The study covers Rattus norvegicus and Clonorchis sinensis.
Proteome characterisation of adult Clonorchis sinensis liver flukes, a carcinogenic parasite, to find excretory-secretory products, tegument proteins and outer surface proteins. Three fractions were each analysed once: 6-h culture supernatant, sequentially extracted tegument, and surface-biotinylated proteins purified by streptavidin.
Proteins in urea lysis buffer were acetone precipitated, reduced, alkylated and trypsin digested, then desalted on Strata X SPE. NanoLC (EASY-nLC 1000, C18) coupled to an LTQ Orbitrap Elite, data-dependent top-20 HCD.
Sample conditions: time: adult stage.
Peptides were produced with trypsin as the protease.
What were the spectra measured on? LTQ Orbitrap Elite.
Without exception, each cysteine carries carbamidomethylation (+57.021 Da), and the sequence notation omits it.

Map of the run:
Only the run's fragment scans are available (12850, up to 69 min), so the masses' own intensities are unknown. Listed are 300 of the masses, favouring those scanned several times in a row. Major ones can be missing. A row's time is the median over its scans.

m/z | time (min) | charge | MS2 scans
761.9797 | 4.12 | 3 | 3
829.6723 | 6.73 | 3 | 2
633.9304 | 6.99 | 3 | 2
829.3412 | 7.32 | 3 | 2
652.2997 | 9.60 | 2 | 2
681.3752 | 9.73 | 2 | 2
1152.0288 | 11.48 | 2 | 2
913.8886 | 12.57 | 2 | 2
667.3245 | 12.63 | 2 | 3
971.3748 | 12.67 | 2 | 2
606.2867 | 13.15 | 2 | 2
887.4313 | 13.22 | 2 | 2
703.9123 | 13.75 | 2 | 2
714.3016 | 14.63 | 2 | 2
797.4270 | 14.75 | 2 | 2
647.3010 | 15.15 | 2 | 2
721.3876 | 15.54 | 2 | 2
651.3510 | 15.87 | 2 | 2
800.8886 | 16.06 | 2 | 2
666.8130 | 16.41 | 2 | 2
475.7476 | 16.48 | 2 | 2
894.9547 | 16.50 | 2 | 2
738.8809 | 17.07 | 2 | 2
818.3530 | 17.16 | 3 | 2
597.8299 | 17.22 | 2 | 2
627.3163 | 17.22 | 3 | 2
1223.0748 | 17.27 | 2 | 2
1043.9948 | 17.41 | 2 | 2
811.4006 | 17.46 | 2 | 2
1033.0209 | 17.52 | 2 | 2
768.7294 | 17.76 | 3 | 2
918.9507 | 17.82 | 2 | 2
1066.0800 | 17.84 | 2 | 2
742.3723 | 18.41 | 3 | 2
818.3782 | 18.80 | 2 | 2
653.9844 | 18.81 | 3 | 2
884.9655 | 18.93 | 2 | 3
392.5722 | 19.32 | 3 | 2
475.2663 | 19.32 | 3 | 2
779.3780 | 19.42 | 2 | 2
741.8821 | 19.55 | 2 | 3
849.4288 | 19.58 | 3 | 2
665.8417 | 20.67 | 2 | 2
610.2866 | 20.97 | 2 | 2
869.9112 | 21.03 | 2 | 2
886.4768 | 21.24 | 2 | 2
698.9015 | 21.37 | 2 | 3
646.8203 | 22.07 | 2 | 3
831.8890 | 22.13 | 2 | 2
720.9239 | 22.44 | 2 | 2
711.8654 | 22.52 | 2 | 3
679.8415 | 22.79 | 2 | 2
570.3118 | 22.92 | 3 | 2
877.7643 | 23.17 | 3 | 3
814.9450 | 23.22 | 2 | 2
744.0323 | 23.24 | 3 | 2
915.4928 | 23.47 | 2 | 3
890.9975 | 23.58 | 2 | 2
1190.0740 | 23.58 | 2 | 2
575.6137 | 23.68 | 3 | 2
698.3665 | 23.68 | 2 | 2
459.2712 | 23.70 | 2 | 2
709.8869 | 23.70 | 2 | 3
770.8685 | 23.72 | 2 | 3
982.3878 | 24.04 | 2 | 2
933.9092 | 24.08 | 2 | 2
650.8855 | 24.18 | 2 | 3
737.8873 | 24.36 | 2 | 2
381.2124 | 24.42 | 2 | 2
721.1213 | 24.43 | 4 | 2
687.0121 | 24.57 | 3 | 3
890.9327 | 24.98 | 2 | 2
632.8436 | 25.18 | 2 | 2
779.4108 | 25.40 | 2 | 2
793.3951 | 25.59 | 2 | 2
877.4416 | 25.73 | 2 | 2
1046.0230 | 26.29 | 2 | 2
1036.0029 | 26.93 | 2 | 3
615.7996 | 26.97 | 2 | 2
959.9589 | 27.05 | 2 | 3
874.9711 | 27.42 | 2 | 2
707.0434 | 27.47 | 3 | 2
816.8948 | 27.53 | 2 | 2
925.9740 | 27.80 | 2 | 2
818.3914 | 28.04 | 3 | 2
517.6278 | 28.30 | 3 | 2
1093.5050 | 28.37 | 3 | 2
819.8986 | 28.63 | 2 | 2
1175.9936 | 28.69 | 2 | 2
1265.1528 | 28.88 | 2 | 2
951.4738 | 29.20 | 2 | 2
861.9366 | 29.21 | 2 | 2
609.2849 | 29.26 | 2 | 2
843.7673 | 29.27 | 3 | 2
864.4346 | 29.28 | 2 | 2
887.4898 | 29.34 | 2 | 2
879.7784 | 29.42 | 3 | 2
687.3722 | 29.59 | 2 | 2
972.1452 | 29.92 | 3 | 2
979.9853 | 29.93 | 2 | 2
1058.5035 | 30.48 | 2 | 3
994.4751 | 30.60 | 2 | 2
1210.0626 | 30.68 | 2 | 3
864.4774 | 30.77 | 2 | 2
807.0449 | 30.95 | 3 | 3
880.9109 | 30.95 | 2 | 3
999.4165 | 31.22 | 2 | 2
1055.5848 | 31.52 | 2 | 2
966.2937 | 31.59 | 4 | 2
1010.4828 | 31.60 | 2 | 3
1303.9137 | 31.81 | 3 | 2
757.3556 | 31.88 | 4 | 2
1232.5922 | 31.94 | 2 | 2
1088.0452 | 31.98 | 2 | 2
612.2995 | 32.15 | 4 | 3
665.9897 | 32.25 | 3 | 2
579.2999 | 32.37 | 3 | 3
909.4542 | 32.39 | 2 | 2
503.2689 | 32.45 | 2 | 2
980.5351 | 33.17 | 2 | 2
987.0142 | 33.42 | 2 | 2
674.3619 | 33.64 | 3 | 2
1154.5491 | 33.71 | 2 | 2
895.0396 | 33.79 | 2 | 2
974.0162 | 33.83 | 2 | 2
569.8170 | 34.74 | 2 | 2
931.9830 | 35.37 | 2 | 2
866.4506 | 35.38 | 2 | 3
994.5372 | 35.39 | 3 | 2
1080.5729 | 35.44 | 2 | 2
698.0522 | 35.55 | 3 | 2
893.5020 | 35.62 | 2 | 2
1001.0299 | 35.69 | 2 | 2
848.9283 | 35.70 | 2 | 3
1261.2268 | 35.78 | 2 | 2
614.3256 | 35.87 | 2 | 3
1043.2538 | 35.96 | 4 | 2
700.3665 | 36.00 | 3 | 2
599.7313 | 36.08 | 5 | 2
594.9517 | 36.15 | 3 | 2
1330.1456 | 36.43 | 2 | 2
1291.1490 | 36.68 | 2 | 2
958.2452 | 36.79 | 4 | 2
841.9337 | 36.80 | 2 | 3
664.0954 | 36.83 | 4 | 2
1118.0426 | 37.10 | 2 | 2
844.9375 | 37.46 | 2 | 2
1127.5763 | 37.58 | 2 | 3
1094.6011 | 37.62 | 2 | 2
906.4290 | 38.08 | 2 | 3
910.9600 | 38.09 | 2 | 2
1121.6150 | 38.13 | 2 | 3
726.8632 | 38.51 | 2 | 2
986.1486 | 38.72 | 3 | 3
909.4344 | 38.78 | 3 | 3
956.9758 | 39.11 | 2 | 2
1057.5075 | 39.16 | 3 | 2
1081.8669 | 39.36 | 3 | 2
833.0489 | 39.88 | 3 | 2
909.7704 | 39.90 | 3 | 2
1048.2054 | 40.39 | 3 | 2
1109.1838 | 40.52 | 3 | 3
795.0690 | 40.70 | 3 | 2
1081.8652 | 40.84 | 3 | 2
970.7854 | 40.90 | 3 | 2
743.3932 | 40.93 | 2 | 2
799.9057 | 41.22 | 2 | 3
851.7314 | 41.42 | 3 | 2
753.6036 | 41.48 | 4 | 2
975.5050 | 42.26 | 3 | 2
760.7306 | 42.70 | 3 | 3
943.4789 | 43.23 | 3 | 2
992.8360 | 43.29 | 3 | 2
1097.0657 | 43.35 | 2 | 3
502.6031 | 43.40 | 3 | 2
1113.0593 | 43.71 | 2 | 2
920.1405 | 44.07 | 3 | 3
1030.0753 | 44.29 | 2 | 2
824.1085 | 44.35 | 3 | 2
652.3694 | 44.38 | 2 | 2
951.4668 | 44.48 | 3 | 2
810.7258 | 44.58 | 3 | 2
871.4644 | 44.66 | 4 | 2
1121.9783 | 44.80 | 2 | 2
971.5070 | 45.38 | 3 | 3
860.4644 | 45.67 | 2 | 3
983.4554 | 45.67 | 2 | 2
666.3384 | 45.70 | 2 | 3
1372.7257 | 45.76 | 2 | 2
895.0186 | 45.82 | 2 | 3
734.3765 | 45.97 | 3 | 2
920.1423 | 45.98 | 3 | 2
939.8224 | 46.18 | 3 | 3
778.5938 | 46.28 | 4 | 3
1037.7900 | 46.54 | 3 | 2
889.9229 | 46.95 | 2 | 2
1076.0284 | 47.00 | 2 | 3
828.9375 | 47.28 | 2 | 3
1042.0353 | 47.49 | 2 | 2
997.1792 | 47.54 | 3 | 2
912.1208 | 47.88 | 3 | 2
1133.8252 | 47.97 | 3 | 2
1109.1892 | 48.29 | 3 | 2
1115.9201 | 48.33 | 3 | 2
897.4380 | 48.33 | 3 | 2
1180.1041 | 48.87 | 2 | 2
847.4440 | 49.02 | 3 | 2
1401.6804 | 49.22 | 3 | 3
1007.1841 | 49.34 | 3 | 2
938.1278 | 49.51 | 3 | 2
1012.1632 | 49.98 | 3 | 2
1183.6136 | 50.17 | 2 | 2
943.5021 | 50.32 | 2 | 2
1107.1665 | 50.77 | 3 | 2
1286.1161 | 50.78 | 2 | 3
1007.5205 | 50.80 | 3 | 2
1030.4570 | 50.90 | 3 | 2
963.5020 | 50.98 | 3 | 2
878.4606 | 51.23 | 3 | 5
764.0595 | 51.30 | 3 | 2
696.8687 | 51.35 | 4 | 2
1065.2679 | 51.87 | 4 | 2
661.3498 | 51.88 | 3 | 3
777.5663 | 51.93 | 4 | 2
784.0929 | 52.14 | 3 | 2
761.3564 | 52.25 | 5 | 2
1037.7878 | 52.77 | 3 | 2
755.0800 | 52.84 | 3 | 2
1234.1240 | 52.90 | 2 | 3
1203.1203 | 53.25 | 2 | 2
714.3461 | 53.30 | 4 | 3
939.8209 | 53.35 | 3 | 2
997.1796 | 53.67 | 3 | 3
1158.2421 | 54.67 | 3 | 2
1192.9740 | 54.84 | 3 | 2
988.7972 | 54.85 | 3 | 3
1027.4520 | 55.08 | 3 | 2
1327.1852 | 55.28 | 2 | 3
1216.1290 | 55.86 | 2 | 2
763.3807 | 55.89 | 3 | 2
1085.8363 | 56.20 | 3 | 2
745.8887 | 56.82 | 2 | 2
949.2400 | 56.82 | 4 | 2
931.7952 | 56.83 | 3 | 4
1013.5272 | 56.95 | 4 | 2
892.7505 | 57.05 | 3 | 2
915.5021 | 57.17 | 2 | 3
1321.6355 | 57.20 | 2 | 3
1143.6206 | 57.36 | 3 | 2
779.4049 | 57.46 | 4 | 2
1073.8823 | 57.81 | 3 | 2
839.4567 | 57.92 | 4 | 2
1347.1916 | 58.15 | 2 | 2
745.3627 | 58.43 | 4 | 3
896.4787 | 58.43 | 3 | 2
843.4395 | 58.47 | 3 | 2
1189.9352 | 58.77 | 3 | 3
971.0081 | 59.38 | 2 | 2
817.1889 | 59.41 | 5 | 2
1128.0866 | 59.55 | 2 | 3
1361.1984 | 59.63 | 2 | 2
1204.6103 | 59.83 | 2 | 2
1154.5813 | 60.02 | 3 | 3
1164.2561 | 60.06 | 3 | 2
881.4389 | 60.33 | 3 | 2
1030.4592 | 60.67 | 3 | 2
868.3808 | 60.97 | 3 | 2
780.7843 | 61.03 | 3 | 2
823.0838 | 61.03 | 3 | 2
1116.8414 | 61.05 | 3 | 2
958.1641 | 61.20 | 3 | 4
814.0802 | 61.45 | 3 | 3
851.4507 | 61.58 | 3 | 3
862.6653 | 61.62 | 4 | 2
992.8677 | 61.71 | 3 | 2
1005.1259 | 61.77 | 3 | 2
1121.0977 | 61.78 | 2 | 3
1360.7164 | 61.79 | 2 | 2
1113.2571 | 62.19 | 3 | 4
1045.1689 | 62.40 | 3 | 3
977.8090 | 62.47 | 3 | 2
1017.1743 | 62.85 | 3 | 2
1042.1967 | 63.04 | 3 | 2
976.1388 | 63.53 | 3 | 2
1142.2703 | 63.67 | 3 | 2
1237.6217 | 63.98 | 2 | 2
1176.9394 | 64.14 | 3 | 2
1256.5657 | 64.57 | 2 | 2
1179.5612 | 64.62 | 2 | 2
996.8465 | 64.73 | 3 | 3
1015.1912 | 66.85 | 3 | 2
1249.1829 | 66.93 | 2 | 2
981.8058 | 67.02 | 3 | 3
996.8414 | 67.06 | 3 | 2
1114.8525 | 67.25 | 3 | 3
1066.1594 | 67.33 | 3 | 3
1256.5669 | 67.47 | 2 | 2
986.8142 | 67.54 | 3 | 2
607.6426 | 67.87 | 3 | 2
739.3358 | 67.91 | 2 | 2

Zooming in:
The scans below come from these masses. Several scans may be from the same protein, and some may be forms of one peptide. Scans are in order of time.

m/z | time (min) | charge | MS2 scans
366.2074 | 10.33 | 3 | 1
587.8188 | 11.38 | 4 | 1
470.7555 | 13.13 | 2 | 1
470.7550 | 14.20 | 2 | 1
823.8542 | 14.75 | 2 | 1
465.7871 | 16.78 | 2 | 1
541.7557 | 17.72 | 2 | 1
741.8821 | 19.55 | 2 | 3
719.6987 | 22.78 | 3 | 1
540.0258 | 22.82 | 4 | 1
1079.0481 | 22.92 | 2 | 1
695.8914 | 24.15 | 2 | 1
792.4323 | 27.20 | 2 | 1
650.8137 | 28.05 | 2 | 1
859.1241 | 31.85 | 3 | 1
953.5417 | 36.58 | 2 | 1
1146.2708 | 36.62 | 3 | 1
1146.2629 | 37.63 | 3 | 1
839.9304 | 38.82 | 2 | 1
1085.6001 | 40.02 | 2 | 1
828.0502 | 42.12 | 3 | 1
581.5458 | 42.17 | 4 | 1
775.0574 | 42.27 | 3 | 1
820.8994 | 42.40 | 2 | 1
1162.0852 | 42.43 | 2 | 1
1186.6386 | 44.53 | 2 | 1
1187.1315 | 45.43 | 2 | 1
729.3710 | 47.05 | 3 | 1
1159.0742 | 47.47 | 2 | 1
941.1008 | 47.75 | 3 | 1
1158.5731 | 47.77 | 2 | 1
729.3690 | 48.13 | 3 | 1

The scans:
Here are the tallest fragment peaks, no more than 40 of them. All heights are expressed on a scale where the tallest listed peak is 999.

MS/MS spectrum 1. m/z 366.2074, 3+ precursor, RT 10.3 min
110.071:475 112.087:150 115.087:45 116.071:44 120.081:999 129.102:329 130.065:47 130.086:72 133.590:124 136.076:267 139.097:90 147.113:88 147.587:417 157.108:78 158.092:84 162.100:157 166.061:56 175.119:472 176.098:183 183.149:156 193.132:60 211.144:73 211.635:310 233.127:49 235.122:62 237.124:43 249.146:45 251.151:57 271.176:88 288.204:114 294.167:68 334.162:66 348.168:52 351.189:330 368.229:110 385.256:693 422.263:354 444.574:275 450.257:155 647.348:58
Interpreted peaks: 175.12 y1 +R, 288.20 y2 +L, 385.26 y3 +P, 193.13 y3++, 647.35 y5 +FD, 294.17 b2 +RH, 147.59 b2++, 351.19 b3 +G, 176.10 b3++, 450.26 b4 +V, 157.11 y1-H2O, 158.09 y1-NH3, 271.18 y2-NH3, 368.23 y3-NH3, 334.16 b3-NH3, 348.17 b6-NH3++, 422.26 a4, 183.15 internal PL-CO, 211.14 internal PL, 110.07 Imm-H, 112.09 Imm-R-NH3, 120.08 Imm-F
Rank 1: RHGVFDPLR, 0.99
Source protein: Malate dehydrogenase (CSKR_103326, A0A8T1MUI6)

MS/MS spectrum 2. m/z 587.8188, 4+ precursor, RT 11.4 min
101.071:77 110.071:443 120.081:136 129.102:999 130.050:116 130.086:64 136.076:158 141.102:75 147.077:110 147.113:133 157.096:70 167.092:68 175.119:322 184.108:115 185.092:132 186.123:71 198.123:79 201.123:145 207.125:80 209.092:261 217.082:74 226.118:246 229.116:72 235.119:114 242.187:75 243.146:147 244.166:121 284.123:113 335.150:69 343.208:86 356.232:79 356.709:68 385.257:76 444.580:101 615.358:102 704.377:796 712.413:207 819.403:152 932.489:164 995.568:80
Interpreted peaks: no assignments
Rank 1: unknown

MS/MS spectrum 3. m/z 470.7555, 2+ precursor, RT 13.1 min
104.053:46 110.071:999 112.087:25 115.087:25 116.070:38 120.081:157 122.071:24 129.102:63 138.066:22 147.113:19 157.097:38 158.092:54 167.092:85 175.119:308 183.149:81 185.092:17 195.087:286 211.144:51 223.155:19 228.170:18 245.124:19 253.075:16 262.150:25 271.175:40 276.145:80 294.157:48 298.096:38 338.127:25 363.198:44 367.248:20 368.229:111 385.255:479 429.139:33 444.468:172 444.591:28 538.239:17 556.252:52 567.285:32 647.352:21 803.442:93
Against scan 1, this peptide measures about 156.10 Da lighter. Shared peaks include that scan's y1, y3 and y5. Shifted by that mass: scan 1's b3 to 195.09 (b2 here), b4 to 294.16 (b3 here).
Interpreted peaks: 175.12 y1 +R, 385.26 y3 +PL, 647.35 y5 +FD, 803.44 y7 +GV, 195.09 b2 +HG, 294.16 b3 +V, 556.25 b5 +FD, 158.09 y1-NH3, 271.18 y2-NH3, 367.25 y3-H2O, 368.23 y3-NH3, 276.15 b3-H2O, 538.24 b5-H2O, 167.09 a2, 129.10 internal GV-CO, 157.10 internal GV, 183.15 internal PL-CO, 211.14 internal PL, 110.07 Imm-H, 112.09 Imm-R-NH3, 120.08 Imm-F
Rank 1: HGVFDPLR, 0.99
Source protein: Malate dehydrogenase (CSKR_103326, A0A8T1MUI6)

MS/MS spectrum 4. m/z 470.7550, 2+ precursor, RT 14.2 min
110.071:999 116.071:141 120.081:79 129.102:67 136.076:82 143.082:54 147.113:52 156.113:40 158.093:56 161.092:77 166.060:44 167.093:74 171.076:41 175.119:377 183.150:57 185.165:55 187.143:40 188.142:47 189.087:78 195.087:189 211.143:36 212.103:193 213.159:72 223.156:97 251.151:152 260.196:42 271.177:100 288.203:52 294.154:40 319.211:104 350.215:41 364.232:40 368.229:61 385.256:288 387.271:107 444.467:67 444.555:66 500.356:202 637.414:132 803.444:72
Same precursor as scan 3. The peaks in common include that scan's b2, b3, y1, y3 and y7.
Interpreted peaks: 175.12 y1 +R, 288.20 y2 +L, 385.26 y3 +P, 803.44 y7, 195.09 b2 +HG, 294.15 b3 +V, 158.09 y1-NH3, 271.18 y2-NH3, 368.23 y3-NH3, 167.09 a2, 183.15 internal PL-CO, 211.14 internal PL, 110.07 Imm-H, 120.08 Imm-F
Rank 1: HGVFDPLR, 0.99
Source protein: Malate dehydrogenase (CSKR_103326, A0A8T1MUI6)

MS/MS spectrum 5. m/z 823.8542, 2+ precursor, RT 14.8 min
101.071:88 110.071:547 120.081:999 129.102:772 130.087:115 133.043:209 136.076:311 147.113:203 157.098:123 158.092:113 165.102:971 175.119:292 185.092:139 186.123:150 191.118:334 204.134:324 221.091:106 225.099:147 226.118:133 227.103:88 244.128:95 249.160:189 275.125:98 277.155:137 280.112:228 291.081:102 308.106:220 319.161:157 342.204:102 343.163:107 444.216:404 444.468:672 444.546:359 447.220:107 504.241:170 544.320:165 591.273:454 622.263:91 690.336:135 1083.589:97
Interpreted peaks: 147.11 y1 +K, 204.13 y2 +G, 319.16 y3 +D, 447.22 y5 +GA, 504.24 y6 +G, 591.27 y7 +S, 690.34 y8 +V, 308.11 b2 +FC, 129.10 y1-H2O, 130.09 y1-NH3, 186.12 y2-H2O, 280.11 a2, 226.12 internal VSG-H2O, 244.13 internal VSG, 343.16 internal PSGT, 120.08 Imm-F, 133.04 Imm-C(cam)
Rank 1: FCPSGTCFVSGGADGK, 0.99
Source protein: Actin-interacting protein 1 (CLF_101319, G7Y5H4)

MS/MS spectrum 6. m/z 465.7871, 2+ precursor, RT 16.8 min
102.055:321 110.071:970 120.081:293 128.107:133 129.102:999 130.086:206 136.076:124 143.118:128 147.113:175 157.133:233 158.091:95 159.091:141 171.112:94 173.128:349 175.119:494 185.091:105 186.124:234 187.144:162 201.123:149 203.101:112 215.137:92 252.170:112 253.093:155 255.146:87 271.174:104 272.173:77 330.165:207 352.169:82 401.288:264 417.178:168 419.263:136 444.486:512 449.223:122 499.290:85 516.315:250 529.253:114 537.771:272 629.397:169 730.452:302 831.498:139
Interpreted peaks: 175.12 y1 +R, 401.29 y3 +II, 516.32 y4 +D, 629.40 y5 +L, 730.45 y6 +T, 831.50 y7 +T, 201.12 b2 +VT, 158.09 y1-NH3, 271.17 y2-NH3, 499.29 y4-NH3, 173.13 a2, 330.17 internal TLD
Rank 1: VTTLDIIR, 0.99
Source protein: Malate dehydrogenase (CSKR_103326, A0A8T1MUI6)

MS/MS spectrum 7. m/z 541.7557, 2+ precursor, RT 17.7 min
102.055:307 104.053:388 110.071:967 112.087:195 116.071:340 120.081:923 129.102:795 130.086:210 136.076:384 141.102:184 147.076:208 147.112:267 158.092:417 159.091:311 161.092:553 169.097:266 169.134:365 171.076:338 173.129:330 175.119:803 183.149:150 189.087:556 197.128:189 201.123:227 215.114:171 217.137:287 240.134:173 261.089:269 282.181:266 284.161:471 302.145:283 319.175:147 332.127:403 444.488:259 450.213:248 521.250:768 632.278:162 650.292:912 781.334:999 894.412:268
Interpreted peaks: 175.12 y1 +R, 319.18 y3 +SG, 450.21 y4 +M, 521.25 y5 +A, 650.29 y6 +E, 781.33 y7 +M, 894.41 y8 +L, 189.09 b2 +TS, 158.09 y1-NH3, 215.11 y2-NH3, 302.15 y3-NH3, 632.28 y6-H2O, 171.08 b2-H2O, 284.16 b3-H2O, 161.09 a2, 173.13 internal SL-CO, 201.12 internal SL, 261.09 internal ME, 332.13 internal MEA, 102.06 Imm-E, 104.05 Imm-M, 112.09 Imm-R-NH3
Rank 1: TSLMEAMSGR, 0.99
Source protein: Malate dehydrogenase (CSKR_103326, A0A8T1MUI6)

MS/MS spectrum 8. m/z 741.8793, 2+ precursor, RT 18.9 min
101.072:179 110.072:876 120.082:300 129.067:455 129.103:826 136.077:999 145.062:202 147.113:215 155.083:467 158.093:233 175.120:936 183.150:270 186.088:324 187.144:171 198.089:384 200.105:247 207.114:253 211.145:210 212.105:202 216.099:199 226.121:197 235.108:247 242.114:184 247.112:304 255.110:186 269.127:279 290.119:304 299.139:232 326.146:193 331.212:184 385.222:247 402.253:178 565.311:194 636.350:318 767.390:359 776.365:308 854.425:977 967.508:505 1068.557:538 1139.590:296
Interpreted peaks: 175.12 y1 +R, 331.21 y3 +GV, 402.25 y4 +A, 565.31 y5 +Y, 636.35 y6 +A, 767.39 y7 +M, 854.43 y8 +S, 967.51 y9 +L, 1068.56 y10 +T, 1139.59 y11 +A, 129.07 b2 +AG, 200.11 b3 +A, 158.09 y1-NH3, 385.22 y4-NH3, 326.15 b5-H2O, 101.07 a2, 145.06 internal GS, 186.09 internal GAG, 198.09 internal AGS-H2O, 207.11 internal AY-CO, 216.10 internal AGS, 235.11 internal AY, 290.12 internal SMA, 136.08 Imm-Y
Rank 1: AGAGSATLSMAYAGVR, 0.99
Source protein: Malate dehydrogenase (CSKR_103326, A0A8T1MUI6)

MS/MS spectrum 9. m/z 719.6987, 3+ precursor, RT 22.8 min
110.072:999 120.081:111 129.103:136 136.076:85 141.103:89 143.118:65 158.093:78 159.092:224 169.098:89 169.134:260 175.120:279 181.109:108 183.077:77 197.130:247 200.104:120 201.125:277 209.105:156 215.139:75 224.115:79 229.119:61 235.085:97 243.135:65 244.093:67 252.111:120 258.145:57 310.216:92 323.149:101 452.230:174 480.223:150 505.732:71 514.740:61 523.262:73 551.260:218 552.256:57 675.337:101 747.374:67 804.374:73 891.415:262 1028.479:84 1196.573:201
Interpreted peaks: 175.12 y1 +R, 675.34 y4 +WWQ, 804.37 y5 +E, 891.42 y6 +S, 1028.48 y7 +H, 514.74 y7++, 1196.57 y9 +PA, 229.12 b2 +DI, 480.22 b4 +NH, 551.26 b5 +A, 747.37 b7 +PV, 158.09 y1-NH3, 505.73 y7-H2O++, 201.13 a2, 452.23 a4, 523.26 a5, 141.10 internal AP-CO, 169.10 internal AP, 169.13 internal PV-CO, 181.11 internal HA-CO, 197.13 internal PV, 209.11 internal HA, 215.14 internal LT, 224.12 internal NH-CO, 252.11 internal NH, 310.22 internal PVL, 323.15 internal NHA, 110.07 Imm-H, 159.09 Imm-W
Rank 1: DINHAPVLTPAHSEWWQR, 0.99
Source protein: Actin-interacting protein 1 (CLF_101319, G7Y5H4)

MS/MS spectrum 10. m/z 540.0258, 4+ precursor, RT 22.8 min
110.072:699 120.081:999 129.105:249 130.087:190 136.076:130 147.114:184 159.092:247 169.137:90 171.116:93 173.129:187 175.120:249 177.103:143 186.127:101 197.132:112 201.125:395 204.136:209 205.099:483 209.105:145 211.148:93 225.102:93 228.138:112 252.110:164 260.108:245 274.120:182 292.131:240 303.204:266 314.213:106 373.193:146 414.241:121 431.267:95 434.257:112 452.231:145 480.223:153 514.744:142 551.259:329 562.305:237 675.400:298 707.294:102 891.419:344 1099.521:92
Same neutral mass as scan 9, at another charge and at about the same time. Recurring here: scan 9's b4, b5, y1, y6 and y7++.
Interpreted peaks: 175.12 y1 +R, 891.42 y6, 514.74 y7++ +H, 1099.52 y8 +A, 480.22 b4, 551.26 b5 +A, 201.13 a2, 452.23 a4, 314.21 internal VLT, 110.07 Imm-H, 159.09 Imm-W
Rank 1: DINHAPVLTPAHSEWWQR, 0.90
Source protein: Actin-interacting protein 1 (CLF_101319, G7Y5H4)

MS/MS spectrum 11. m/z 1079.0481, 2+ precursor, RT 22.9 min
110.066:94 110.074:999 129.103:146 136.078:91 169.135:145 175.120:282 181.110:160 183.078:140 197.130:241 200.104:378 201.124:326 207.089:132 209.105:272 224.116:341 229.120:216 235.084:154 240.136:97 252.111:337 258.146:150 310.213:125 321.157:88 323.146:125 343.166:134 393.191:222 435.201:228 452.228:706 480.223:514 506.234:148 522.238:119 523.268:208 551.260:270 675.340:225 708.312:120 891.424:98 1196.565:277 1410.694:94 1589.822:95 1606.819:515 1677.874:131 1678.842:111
The same neutral mass as scan 9, at another charge and at about the same time. The peaks in common include scan 9's b2, b4, b5, y1, y4, y6 and y9.
Interpreted peaks: 175.12 y1 +R, 675.34 y4 +WWQ, 891.42 y6 +SE, 1196.57 y9 +PAH, 1410.69 y11 +LT, 1606.82 y13 +PV, 1677.87 y14 +A, 229.12 b2 +DI, 343.17 b3 +N, 480.22 b4 +H, 551.26 b5 +A, 201.12 a2, 452.23 a4, 523.27 a5, 169.14 internal PV-CO, 181.11 internal HA-CO, 197.13 internal PV, 209.11 internal HA, 224.12 internal NH-CO, 252.11 internal NH, 310.21 internal PVL, 323.15 internal NHA, 393.19 internal PAHS, 522.24 internal PAHSE, 708.31 internal PAHSEW, 110.07 Imm-H
Rank 1: DINHAPVLTPAHSEWWQR, 0.99
Source protein: Actin-interacting protein 1 (CLF_101319, G7Y5H4)

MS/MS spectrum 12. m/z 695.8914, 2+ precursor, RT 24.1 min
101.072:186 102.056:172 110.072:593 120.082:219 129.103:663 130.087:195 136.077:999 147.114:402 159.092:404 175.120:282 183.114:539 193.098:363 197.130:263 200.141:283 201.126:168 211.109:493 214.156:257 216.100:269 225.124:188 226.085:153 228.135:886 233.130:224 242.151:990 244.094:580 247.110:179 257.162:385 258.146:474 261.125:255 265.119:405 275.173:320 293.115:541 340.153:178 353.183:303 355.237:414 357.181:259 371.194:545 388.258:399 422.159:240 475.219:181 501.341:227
Interpreted peaks: 147.11 y1 +K, 275.17 y2 +Q, 388.26 y3 +L, 501.34 y4 +L, 228.14 b2 +LN, 357.18 b3 +E, 129.10 y1-H2O, 130.09 y1-NH3, 257.16 y2-H2O, 258.15 y2-NH3, 211.11 b2-NH3, 340.15 b3-NH3, 200.14 a2, 353.18 internal EIQ-H2O, 355.24 internal IQL, 371.19 internal EIQ, 422.16 internal EYE, 101.07 Imm-Q, 102.06 Imm-E, 136.08 Imm-Y
Rank 1: LNEYEIQLLQK, 0.99
Source protein: Malate dehydrogenase (CSKR_103326, A0A8T1MUI6)

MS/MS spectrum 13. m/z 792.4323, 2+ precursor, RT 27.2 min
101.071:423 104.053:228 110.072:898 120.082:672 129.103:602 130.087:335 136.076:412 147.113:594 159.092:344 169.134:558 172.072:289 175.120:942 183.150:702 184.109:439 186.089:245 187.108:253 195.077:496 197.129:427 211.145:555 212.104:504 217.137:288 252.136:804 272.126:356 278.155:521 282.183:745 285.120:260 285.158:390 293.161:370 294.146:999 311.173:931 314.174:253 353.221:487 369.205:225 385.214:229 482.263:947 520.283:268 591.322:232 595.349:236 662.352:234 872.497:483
Interpreted peaks: 147.11 y1 +K, 278.16 y2 +M, 520.28 y4 +EI, 591.32 y5 +A, 662.35 y6 +A, 872.50 y8 +PI, 212.10 b2 +NP, 311.17 b3 +V, 129.10 y1-H2O, 130.09 y1-NH3, 195.08 b2-NH3, 293.16 b3-H2O, 294.15 b3-NH3, 184.11 a2, 272.13 internal AAE, 282.18 internal PIA, 314.17 internal AEI, 353.22 internal PIAA, 482.26 internal PIAAE, 595.35 internal PIAAEI, 104.05 Imm-M
Rank 1: NPVNSTVPIAAEIMK, 0.99
Source protein: Malate dehydrogenase (CSKR_103326, A0A8T1MUI6)

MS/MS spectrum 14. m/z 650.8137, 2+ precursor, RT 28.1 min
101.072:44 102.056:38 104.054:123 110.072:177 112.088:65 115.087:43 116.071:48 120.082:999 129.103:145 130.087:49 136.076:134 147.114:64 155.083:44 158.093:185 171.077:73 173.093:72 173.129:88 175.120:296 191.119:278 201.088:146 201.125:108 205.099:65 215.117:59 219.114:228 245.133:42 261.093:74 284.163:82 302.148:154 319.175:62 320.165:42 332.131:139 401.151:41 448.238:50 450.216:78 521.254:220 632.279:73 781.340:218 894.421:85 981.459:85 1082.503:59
Relative to scan 7, this peptide measures about 218.12 Da heavier. Recurring here: scan 7's y1, y3, y4, y5, y7 and y8.
Interpreted peaks: 175.12 y1 +R, 319.18 y3 +SG, 450.22 y4 +M, 521.25 y5 +A, 781.34 y7 +ME, 894.42 y8 +L, 981.46 y9 +S, 1082.50 y10 +T, 219.11 b2 +FA, 320.17 b3 +T, 158.09 y1-NH3, 215.12 y2-NH3, 191.12 a2, 155.08 internal AT-H2O, 173.09 internal AT, 173.13 internal SL-CO, 201.09 internal EA, 201.13 internal SL, 245.13 internal LM, 261.09 internal ME, 332.13 internal MEA, 102.06 Imm-E, 104.05 Imm-M, 112.09 Imm-R-NH3, 120.08 Imm-F
Rank 1: FATSLMEAMSGR, 0.99
Source protein: Malate dehydrogenase (CSKR_103326, A0A8T1MUI6)

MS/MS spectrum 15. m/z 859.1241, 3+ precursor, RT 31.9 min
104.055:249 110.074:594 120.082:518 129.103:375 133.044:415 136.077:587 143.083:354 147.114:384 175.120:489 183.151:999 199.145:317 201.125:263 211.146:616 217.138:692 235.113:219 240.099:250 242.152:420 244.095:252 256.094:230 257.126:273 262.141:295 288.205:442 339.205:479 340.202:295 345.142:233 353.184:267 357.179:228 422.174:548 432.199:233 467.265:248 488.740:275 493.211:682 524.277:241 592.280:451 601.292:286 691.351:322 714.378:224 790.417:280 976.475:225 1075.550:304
Interpreted peaks: 147.11 y1 +K, 262.14 y2 +D, 422.17 y3 +C, 493.21 y4 +A, 592.28 y5 +V, 691.35 y6 +V, 790.42 y7 +V, 211.15 b2 +LP, 976.48 b9, 488.74 b9++, 1075.55 b10 +V, 129.10 y1-H2O, 183.15 a2, 199.15 internal VV, 242.15 internal IQ, 257.13 internal QQ, 339.21 internal PIQ, 467.27 internal PIQQ, 104.06 Imm-M, 110.07 Imm-H, 133.04 Imm-C(cam)
Rank 1: LPSQPHCVGVMPIQQIVVVACDK, 0.90
Source protein: Actin-interacting protein 1 (CLF_101319, G7Y5H4)

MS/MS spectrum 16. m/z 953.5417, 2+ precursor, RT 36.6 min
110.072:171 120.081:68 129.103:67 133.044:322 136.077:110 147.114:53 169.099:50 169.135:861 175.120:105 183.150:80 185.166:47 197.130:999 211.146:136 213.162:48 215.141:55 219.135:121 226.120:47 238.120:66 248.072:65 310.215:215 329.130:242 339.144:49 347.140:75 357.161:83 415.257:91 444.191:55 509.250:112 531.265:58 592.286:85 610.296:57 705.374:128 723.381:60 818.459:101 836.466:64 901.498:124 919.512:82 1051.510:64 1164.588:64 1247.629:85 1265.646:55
Interpreted peaks: 219.14 y2 +IS, 415.26 y4 +PV, 347.14 b3 +VSC, 444.19 b4 +P, 1051.51 b11, 1164.59 b12 +I, 1265.65 b13 +T, 169.10 b2-H2O, 329.13 b3-H2O, 1247.63 b13-H2O, 110.07 Imm-H, 133.04 Imm-C(cam)
Rank 1: VSCPVIGGHSGITILPVIS, 0.90
Source protein: Malate dehydrogenase (CSKR_103326, A0A8T1MUI6)

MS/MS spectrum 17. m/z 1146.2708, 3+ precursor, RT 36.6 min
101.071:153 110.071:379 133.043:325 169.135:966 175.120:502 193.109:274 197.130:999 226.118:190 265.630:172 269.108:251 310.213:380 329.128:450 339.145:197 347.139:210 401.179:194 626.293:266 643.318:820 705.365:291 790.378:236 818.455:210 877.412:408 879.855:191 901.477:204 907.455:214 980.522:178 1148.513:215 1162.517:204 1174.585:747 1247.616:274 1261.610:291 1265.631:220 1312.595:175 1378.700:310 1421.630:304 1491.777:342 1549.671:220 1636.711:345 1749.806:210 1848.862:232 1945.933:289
Interpreted peaks: 175.12 y1 +R, 643.32 y5, 790.38 y6 +F, 877.41 y7 +S, 1174.59 y10 +PTV, 1261.61 y11 +S, 1421.63 y12 +C, 1549.67 y13 +Q, 1636.71 y14 +S, 1749.81 y15 +I, 1848.86 y16 +V, 1945.93 y17 +P, 347.14 b3 +VSC, 907.46 b9, 1265.63 b13, 1378.70 b14 +I, 1491.78 b15 +L, 401.18 y3-NH3, 626.29 y5-NH3, 329.13 b3-H2O, 1247.62 b13-H2O, 226.12 internal PQ, 310.21 internal PVI, 101.07 Imm-Q, 110.07 Imm-H, 133.04 Imm-C(cam)
Rank 1: VSCPVIGGHSGITILPVISQCSPTVSFPQNER, 0.90
Source protein: Malate dehydrogenase (CSKR_103326, A0A8T1MUI6)

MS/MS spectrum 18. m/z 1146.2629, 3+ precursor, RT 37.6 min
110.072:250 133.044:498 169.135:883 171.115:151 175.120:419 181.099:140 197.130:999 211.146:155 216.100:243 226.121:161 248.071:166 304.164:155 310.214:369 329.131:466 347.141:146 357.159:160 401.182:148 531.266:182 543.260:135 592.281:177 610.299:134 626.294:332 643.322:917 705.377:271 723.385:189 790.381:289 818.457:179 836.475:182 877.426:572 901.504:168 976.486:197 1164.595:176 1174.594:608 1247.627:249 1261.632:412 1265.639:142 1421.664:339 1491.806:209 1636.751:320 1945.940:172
The same precursor as scan 17. Recurring here: scan 17's b15, y1, y5, y6, y7, y10, y11 and y17.
Interpreted peaks: 175.12 y1 +R, 304.16 y2 +E, 643.32 y5 +PQN, 790.38 y6 +F, 877.43 y7 +S, 976.49 y8 +V, 1174.59 y10 +PT, 1261.63 y11 +S, 1421.66 y12 +C, 1636.75 y14 +SQ, 1945.94 y17 +PVI, 347.14 b3 +VSC, 543.26 b5 +PV, 1164.60 b12, 1265.64 b13 +T, 1491.81 b15 +IL, 401.18 y3-NH3, 626.29 y5-NH3, 329.13 b3-H2O, 1247.63 b13-H2O, 169.14 internal PV-CO, 171.12 internal IG, 197.13 internal PV, 211.15 internal LP, 216.10 internal SQ, 226.12 internal PQ, 248.07 internal SC, 310.21 internal PVI, 357.16 internal CPV, 110.07 Imm-H, 133.04 Imm-C(cam)
Rank 1: VSCPVIGGHSGITILPVISQCSPTVSFPQNER, 0.90
Source protein: Malate dehydrogenase (CSKR_103326, A0A8T1MUI6)

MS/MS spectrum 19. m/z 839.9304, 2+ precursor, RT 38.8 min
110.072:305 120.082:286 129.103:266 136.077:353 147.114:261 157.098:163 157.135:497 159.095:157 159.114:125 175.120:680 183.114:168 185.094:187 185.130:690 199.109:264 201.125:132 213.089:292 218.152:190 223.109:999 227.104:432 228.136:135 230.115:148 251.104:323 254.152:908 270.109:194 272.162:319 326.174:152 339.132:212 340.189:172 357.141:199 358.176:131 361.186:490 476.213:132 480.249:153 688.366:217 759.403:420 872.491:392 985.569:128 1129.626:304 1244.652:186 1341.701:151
Interpreted peaks: 175.12 y1 +R, 361.19 y3 +AD, 476.21 y4 +D, 688.37 y6 +LV, 759.40 y7 +A, 872.49 y8 +L, 985.57 y9 +L, 1129.63 y11 +GS, 1244.65 y12 +D, 1341.70 y13 +P, 251.10 b2 +SY, 223.11 a2, 157.10 internal SP-CO, 157.14 internal LA-CO, 183.11 internal SL-H2O, 185.09 internal SP, 185.13 internal LA, 201.13 internal SL, 213.09 internal PD, 270.11 internal PDG, 357.14 internal SPDG, 136.08 Imm-Y
Rank 1: SYSPDGSLLALVDADR, 0.99
Source protein: Actin-interacting protein 1 (CLF_101319, G7Y5H4)

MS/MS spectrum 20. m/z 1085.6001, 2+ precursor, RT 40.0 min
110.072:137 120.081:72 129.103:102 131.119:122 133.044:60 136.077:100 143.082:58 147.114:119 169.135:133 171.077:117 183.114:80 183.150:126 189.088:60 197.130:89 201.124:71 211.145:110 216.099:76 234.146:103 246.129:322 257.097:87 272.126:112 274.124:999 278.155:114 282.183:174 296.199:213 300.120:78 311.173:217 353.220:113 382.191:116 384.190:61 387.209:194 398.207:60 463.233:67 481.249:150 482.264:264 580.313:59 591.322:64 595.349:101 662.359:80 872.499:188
Relative to scan 13, this peptide measures about 586.34 Da heavier. Shared peaks include that scan's y1, y2, y5, y6 and y8.
Interpreted peaks: 147.11 y1 +K, 278.16 y2 +M, 591.32 y5 +AEI, 662.36 y6 +A, 872.50 y8 +PI, 274.12 b2 +IC, 387.21 b3 +I, 129.10 y1-H2O, 246.13 a2, 272.13 internal AAE, 282.18 internal PIA, 311.17 internal NPV, 353.22 internal PIAA, 398.21 internal PVNS, 482.26 internal PIAAE, 595.35 internal PIAAEI, 133.04 Imm-C(cam)
Rank 1: ICIVTNPVNSTVPIAAEIMK, 0.90
Source protein: Malate dehydrogenase (CSKR_103326, A0A8T1MUI6)

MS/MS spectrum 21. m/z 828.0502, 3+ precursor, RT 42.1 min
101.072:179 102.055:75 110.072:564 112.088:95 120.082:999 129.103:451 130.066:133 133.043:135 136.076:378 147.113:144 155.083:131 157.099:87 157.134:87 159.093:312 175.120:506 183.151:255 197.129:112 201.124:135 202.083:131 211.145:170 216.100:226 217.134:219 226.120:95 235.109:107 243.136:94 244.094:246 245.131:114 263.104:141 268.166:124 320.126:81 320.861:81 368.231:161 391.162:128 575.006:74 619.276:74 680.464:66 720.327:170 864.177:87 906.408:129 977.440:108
Interpreted peaks: 175.12 y1 +R, 619.28 y5, 720.33 y6 +T, 906.41 y7 +W, 977.44 y8 +A, 244.09 b2 +NE, 391.16 b3 +F, 216.10 a2, 268.17 internal GPI, 101.07 Imm-Q, 102.06 Imm-E, 112.09 Imm-R-NH3, 120.08 Imm-F, 133.04 Imm-C(cam), 159.09 Imm-W
Rank 1: NEFQPFSGPICDLAWTSDNQR, 0.90
Source protein: Actin-interacting protein 1 (CLF_101319, G7Y5H4)

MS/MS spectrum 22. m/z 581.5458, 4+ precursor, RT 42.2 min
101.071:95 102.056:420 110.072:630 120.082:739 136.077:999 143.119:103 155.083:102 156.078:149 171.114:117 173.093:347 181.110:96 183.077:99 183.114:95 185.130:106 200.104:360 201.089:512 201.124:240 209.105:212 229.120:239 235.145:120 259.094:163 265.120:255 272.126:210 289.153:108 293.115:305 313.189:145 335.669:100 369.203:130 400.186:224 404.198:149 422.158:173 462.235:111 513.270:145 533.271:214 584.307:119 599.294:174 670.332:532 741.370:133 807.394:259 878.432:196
Interpreted peaks: 156.08 y1 +H, 369.20 y3 +GR, 599.29 y5 +TE, 670.33 y6 +A, 335.67 y6++, 807.39 y7 +H, 404.20 y7++, 878.43 y8 +A, 201.09 b2 +AE, 272.13 b3 +A, 400.19 b4 +Q, 513.27 b5 +I, 584.31 b6 +A, 183.08 b2-H2O, 173.09 a2, 143.12 internal AV-CO, 171.11 internal AV, 181.11 internal AH-CO, 185.13 internal IA, 200.10 internal AQ, 201.12 internal VE-CO, 209.11 internal AH, 229.12 internal VE, 259.09 internal EE, 265.12 internal YE-CO, 293.12 internal YE, 313.19 internal AQI, 422.16 internal YEE, 101.07 Imm-Q, 102.06 Imm-E, 110.07 Imm-H, 136.08 Imm-Y
Rank 1: AEAQIAVEVYEELAHATEGRH, 0.99
Source protein: F-ATPase delta subunit (CLF_105651, G7YDW7)

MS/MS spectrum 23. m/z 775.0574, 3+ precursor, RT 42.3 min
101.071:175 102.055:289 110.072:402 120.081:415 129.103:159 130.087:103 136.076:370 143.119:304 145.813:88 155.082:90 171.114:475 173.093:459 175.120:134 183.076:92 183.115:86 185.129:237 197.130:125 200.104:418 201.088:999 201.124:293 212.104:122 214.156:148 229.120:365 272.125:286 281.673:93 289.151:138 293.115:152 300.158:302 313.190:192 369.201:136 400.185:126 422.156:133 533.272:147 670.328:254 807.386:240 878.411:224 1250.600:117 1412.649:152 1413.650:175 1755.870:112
Same neutral mass as scan 22, in a different charge state and at about the same time. Shared peaks include scan 22's b2, b3, b4, y3, y6, y7 and y8.
Interpreted peaks: 369.20 y3 +GRH, 670.33 y6 +ATE, 807.39 y7 +H, 878.41 y8 +A, 1412.65 y12, 201.09 b2 +AE, 272.13 b3 +A, 400.19 b4 +Q, 183.08 b2-H2O, 173.09 a2, 143.12 internal AV-CO, 171.11 internal AV, 185.13 internal IA, 200.10 internal AQ, 201.12 internal VE-CO, 229.12 internal VE, 293.12 internal YE, 300.16 internal AVE, 313.19 internal AQI, 422.16 internal YEE, 101.07 Imm-Q, 102.06 Imm-E, 110.07 Imm-H, 136.08 Imm-Y, 1413.65 y12 13C
Rank 1: AEAQIAVEVYEELAHATEGRH, 0.90
Source protein: F-ATPase delta subunit (CLF_105651, G7YDW7)

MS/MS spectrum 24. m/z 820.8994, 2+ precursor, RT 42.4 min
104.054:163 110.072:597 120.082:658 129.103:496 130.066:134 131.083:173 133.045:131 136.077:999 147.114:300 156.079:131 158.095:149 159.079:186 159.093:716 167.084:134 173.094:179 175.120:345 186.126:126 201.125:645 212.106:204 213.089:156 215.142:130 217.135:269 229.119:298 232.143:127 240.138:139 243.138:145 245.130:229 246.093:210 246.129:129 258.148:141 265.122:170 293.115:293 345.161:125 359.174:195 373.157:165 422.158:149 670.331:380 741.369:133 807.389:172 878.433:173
Compared with scan 22, this peptide measures about 682.37 Da lighter. Recurring here: that scan's y1, y6, y7 and y8.
Interpreted peaks: 156.08 y1 +H, 670.33 y6, 807.39 y7 +H, 878.43 y8 +A, 229.12 b2 +EV, 201.13 a2, 422.16 internal YEE, 110.07 Imm-H, 136.08 Imm-Y
Rank 1: EVYEELAHATEGRH, 0.75
Source protein: F-ATPase delta subunit (CLF_105651, G7YDW7), if the peptide is right

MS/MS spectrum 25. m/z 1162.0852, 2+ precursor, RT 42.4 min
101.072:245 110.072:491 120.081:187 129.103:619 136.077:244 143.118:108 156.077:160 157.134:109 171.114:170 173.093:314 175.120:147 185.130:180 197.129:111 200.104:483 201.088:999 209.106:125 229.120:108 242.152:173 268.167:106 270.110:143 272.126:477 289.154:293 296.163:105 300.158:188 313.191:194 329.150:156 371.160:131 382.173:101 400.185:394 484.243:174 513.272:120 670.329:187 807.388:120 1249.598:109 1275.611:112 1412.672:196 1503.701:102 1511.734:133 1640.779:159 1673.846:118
The same neutral mass as scan 22, at another charge and at about the same time. Recurring here: scan 22's b2, b3, b4, b5, y1, y6 and y7.
Interpreted peaks: 156.08 y1 +H, 670.33 y6, 807.39 y7 +H, 1249.60 y11, 1412.67 y12 +Y, 1511.73 y13 +V, 1640.78 y14 +E, 201.09 b2 +AE, 272.13 b3 +A, 400.19 b4 +Q, 513.27 b5 +I, 382.17 b4-H2O, 173.09 a2, 143.12 internal AV-CO, 157.13 internal IA-CO, 171.11 internal AV, 185.13 internal IA, 200.10 internal AQ, 209.11 internal AH, 229.12 internal VE, 242.15 internal QI, 300.16 internal AVE, 313.19 internal AQI, 329.15 internal EAQ, 101.07 Imm-Q, 110.07 Imm-H, 136.08 Imm-Y
Rank 1: AEAQIAVEVYEELAHATEGRH, 0.99
Source protein: F-ATPase delta subunit (CLF_105651, G7YDW7)

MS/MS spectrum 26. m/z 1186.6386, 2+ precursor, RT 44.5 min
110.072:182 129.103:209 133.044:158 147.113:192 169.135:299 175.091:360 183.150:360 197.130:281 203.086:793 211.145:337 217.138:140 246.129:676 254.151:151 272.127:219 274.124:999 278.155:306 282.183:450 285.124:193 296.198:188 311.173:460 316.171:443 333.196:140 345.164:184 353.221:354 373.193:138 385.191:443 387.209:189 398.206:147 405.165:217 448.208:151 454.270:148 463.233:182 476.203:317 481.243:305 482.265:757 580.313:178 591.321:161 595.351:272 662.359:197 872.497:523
Compared with scan 20, the neutral mass is about 202.08 Da heavier. Shared peaks include scan 20's y1, y2, y5, y6 and y8. Shifted by that mass: that scan's b2 to 476.20 (b4 here).
Interpreted peaks: 147.11 y1 +K, 278.16 y2 +M, 591.32 y5 +AEI, 662.36 y6 +A, 872.50 y8 +PI, 203.09 b2 +AM, 316.17 b3 +I, 476.20 b4 +C, 129.10 y1-H2O, 175.09 a2, 448.21 a4, 272.13 internal AAE, 282.18 internal PIA, 311.17 internal NPV, 353.22 internal PIAA, 373.19 internal CIV, 387.21 internal ICI, 398.21 internal PVNS, 405.17 internal MIC, 482.27 internal PIAAE, 595.35 internal PIAAEI, 133.04 Imm-C(cam)
Rank 1: AMICIVTNPVNSTVPIAAEIMK, 0.90
Source protein: Malate dehydrogenase (CSKR_103326, A0A8T1MUI6)

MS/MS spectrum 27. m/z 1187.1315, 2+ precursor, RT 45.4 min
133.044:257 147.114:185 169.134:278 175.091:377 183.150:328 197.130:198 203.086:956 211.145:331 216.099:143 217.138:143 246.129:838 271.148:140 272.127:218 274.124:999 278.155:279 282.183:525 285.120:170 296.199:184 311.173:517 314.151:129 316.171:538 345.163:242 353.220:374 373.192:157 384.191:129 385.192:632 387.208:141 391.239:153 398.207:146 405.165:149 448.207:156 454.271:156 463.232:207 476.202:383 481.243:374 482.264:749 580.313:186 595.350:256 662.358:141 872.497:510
Interpreted peaks: 147.11 y1 +K, 278.16 y2 +M, 391.24 y3 +I, 662.36 y6 +AAE, 872.50 y8 +PI, 203.09 b2 +AM, 316.17 b3 +I, 476.20 b4 +C, 175.09 a2, 448.21 a4, 272.13 internal AAE, 282.18 internal PIA, 311.17 internal NPV, 353.22 internal PIAA, 373.19 internal CIV, 387.21 internal ICI, 398.21 internal PVNS, 405.17 internal MIC, 482.26 internal PIAAE, 595.35 internal PIAAEI, 133.04 Imm-C(cam)
Rank 1: AMICIVTNPVNSTVPIAAEIMK with an M+1 precursor, 0.55; AMICIVTN(+0.98)PVNSTVPIAAEIMK, 0.15; AMICIVTNPVN(+0.98)STVPIAAEIMK, 0.15
Source protein: Malate dehydrogenase (CSKR_103326, A0A8T1MUI6)

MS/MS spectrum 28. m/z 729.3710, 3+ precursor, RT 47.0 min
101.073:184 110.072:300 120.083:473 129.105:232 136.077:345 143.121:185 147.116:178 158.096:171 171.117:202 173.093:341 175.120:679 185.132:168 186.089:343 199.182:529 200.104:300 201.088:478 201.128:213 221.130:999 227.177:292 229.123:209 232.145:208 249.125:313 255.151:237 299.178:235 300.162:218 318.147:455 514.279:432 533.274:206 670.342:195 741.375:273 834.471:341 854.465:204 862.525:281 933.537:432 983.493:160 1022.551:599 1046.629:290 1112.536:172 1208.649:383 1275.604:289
Compared with scan 23, this peptide measures about 137.06 Da lighter. The peaks in common include that scan's b2. Shifted by that mass: scan 23's y3 to 232.15 (y2 here), y6 to 533.27 (y5 here), y7 to 670.34 (y6 here), y12 to 1275.60 (y11 here).
Interpreted peaks: 175.12 y1 +R, 232.15 y2 +G, 533.27 y5 +ATE, 670.34 y6 +H, 741.38 y7 +A, 854.47 y8 +L, 983.49 y9 +E, 1112.54 y10 +E, 1275.60 y11 +Y, 201.09 b2 +AE, 158.10 y1-NH3, 173.09 a2, 101.07 Imm-Q, 110.07 Imm-H, 136.08 Imm-Y
Rank 1: AEAQIAVEVYEELAHATEGR, 0.90
Source protein: F-ATPase delta subunit (CLF_105651, G7YDW7)

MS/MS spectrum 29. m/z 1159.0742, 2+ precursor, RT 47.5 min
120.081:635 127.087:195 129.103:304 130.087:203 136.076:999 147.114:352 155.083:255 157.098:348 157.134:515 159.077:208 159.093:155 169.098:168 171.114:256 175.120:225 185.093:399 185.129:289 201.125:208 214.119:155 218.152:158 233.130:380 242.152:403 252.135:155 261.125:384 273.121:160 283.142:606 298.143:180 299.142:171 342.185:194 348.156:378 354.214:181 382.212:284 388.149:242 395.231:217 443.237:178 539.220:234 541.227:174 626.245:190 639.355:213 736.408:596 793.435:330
Interpreted peaks: 147.11 y1 +K, 395.23 y3 +TF, 639.36 y5 +PF, 736.41 y6 +P, 793.44 y7 +G, 185.13 b2 +AI, 129.10 y1-H2O, 130.09 y1-NH3, 157.13 a2, 252.14 internal GPP, 273.12 internal TGN, 342.19 internal PPF, 388.15 internal TGND, 120.08 Imm-F, 136.08 Imm-Y
Rank 1: AITGNDEGLVNYFEGPPFTFK with an M+1 precursor, 0.55; AITGN(+0.98)DEGLVNYFEGPPFTFK, 0.10; AITGNDEGLVN(+0.98)YFEGPPFTFK, 0.10
Source protein: Actin-interacting protein 1 (CLF_101319, G7Y5H4), if the peptide is right

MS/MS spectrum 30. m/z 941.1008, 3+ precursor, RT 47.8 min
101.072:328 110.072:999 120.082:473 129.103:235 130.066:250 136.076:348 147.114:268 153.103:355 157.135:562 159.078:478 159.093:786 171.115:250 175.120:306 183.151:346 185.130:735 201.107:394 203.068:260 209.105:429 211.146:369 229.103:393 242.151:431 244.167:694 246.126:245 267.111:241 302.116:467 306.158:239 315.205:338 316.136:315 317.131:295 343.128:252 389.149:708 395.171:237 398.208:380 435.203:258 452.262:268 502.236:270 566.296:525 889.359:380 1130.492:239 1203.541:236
Interpreted peaks: 147.11 y1 +K, 244.17 y2 +P, 315.21 y3 +A, 452.26 y4 +H, 502.24 y9++, 1203.54 y11 +AE, 159.08 b2 +AS, 129.10 y1-H2O, 343.13 b4-H2O, 242.15 internal AGL, 306.16 internal HAP, 317.13 internal ANM, 389.15 internal SWD, 395.17 internal GEHA, 435.20 internal EHAP, 101.07 Imm-Q, 110.07 Imm-H, 120.08 Imm-F, 159.09 Imm-W
Rank 1: ASSDANMASWDLQAGLAEMFSGEHAPK, 0.90
Source protein: Actin-interacting protein 1 (CLF_101319, G7Y5H4)

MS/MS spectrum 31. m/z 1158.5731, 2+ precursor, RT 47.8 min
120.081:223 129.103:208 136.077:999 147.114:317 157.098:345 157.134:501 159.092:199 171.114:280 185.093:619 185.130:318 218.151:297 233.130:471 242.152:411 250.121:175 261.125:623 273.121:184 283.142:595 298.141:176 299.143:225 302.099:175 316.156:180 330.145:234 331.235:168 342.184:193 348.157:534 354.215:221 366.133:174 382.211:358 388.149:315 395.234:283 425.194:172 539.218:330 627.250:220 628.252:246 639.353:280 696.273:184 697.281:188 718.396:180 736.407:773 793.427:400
Interpreted peaks: 147.11 y1 +K, 395.23 y3 +TF, 639.35 y5 +PF, 736.41 y6 +P, 793.43 y7 +G, 185.13 b2 +AI, 129.10 y1-H2O, 718.40 y6-H2O, 157.13 a2, 273.12 internal TGN, 302.10 internal DEG, 342.18 internal PPF, 388.15 internal TGND, 120.08 Imm-F, 136.08 Imm-Y
Rank 1: AITGNDEGLVNYFEGPPFTFK, 0.90
Source protein: Actin-interacting protein 1 (CLF_101319, G7Y5H4)

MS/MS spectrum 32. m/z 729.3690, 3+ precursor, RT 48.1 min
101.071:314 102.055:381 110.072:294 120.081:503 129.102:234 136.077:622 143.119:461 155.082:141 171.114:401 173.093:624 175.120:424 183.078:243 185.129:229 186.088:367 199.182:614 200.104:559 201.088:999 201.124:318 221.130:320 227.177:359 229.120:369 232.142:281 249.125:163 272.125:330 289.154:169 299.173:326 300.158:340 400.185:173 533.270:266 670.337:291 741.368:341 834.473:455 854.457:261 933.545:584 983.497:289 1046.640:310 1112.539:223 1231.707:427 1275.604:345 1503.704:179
The same precursor as scan 28. Recurring here: that scan's y2, y5, y6, y7, y8, y9, y10 and y11.
Interpreted peaks: 175.12 y1 +R, 232.14 y2 +G, 533.27 y5 +ATE, 670.34 y6 +H, 741.37 y7 +A, 854.46 y8 +L, 983.50 y9 +E, 1112.54 y10 +E, 1275.60 y11 +Y, 1503.70 y13 +EV, 201.09 b2 +AE, 272.13 b3 +A, 400.19 b4 +Q, 183.08 b2-H2O, 173.09 a2, 143.12 internal AV-CO, 171.11 internal AV, 185.13 internal IA, 200.10 internal AQ, 201.12 internal VE-CO, 229.12 internal VE, 300.16 internal AVE, 101.07 Imm-Q, 102.06 Imm-E, 110.07 Imm-H, 136.08 Imm-Y
Rank 1: AEAQIAVEVYEELAHATEGR, 0.99
Source protein: F-ATPase delta subunit (CLF_105651, G7YDW7)

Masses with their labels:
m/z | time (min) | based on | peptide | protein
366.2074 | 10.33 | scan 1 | RHGVFDPLR | Malate dehydrogenase (A0A8T1MUI6)
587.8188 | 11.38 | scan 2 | unknown | -
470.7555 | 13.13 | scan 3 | HGVFDPLR | Malate dehydrogenase (A0A8T1MUI6)
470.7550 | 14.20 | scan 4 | HGVFDPLR | Malate dehydrogenase (A0A8T1MUI6)
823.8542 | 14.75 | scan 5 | FCPSGTCFVSGGADGK | Actin-interacting protein 1 (G7Y5H4)
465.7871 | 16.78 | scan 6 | VTTLDIIR | Malate dehydrogenase (A0A8T1MUI6)
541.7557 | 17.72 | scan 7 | TSLMEAMSGR | Malate dehydrogenase (A0A8T1MUI6)
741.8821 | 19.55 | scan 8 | AGAGSATLSMAYAGVR | Malate dehydrogenase (A0A8T1MUI6)
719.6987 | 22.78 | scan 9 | DINHAPVLTPAHSEWWQR | Actin-interacting protein 1 (G7Y5H4)
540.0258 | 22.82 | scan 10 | DINHAPVLTPAHSEWWQR | Actin-interacting protein 1 (G7Y5H4)
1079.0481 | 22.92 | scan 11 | DINHAPVLTPAHSEWWQR | Actin-interacting protein 1 (G7Y5H4)
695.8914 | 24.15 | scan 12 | LNEYEIQLLQK | Malate dehydrogenase (A0A8T1MUI6)
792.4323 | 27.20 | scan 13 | NPVNSTVPIAAEIMK | Malate dehydrogenase (A0A8T1MUI6)
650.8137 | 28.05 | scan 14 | FATSLMEAMSGR | Malate dehydrogenase (A0A8T1MUI6)
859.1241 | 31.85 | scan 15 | LPSQPHCVGVMPIQQIVVVACDK | Actin-interacting protein 1 (G7Y5H4)
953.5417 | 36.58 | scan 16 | VSCPVIGGHSGITILPVIS | Malate dehydrogenase (A0A8T1MUI6)
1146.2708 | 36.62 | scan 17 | VSCPVIGGHSGITILPVISQCSPTVSFPQNER | Malate dehydrogenase (A0A8T1MUI6)
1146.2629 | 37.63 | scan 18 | VSCPVIGGHSGITILPVISQCSPTVSFPQNER | Malate dehydrogenase (A0A8T1MUI6)
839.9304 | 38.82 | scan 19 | SYSPDGSLLALVDADR | Actin-interacting protein 1 (G7Y5H4)
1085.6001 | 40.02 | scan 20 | ICIVTNPVNSTVPIAAEIMK | Malate dehydrogenase (A0A8T1MUI6)
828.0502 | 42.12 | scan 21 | NEFQPFSGPICDLAWTSDNQR | Actin-interacting protein 1 (G7Y5H4)
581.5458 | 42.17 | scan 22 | AEAQIAVEVYEELAHATEGRH | F-ATPase delta subunit (G7YDW7)
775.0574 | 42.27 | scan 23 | AEAQIAVEVYEELAHATEGRH | F-ATPase delta subunit (G7YDW7)
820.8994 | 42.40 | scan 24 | EVYEELAHATEGRH (uncertain) | F-ATPase delta subunit (G7YDW7), if the peptide is right
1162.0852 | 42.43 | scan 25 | AEAQIAVEVYEELAHATEGRH | F-ATPase delta subunit (G7YDW7)
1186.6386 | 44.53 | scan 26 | AMICIVTNPVNSTVPIAAEIMK | Malate dehydrogenase (A0A8T1MUI6)
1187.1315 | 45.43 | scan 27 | AMICIVTNPVNSTVPIAAEIMK with an M+1 precursor (uncertain) | Malate dehydrogenase (A0A8T1MUI6)
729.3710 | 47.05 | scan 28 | AEAQIAVEVYEELAHATEGR | F-ATPase delta subunit (G7YDW7)
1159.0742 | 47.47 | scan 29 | AITGNDEGLVNYFEGPPFTFK with an M+1 precursor (uncertain) | Actin-interacting protein 1 (G7Y5H4), if the peptide is right
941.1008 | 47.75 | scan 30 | ASSDANMASWDLQAGLAEMFSGEHAPK | Actin-interacting protein 1 (G7Y5H4)
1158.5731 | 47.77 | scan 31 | AITGNDEGLVNYFEGPPFTFK | Actin-interacting protein 1 (G7Y5H4)
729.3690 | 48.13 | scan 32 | AEAQIAVEVYEELAHATEGR | F-ATPase delta subunit (G7YDW7)

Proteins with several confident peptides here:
- Scans 1, 3, 4, 6, 7, 8, 12, 13, 14, 16, 17, 18, 20, 26 and 27: 12 peptides of Malate dehydrogenase (CSKR_103326, A0A8T1MUI6). These scans cover residues 136-166, 170-177, 193-224, 243-270 and 309-319 of its 341 residues.
- Scans 5, 9, 10, 11, 15, 19, 21, 30 and 31: 7 peptides of Actin-interacting protein 1 (CLF_101319, G7Y5H4). These scans cover residues 214-234, 280-300, 315-330, 461-487, 525-547, 619-634 and 646-663 of its 755 residues. Scan 29 may belong here too.
- Scans 22, 23, 25, 28 and 32: 2 peptides of F-ATPase delta subunit (CLF_105651, G7YDW7). These scans cover residues 182-202 of its 202 residues. Scan 24 may belong here too.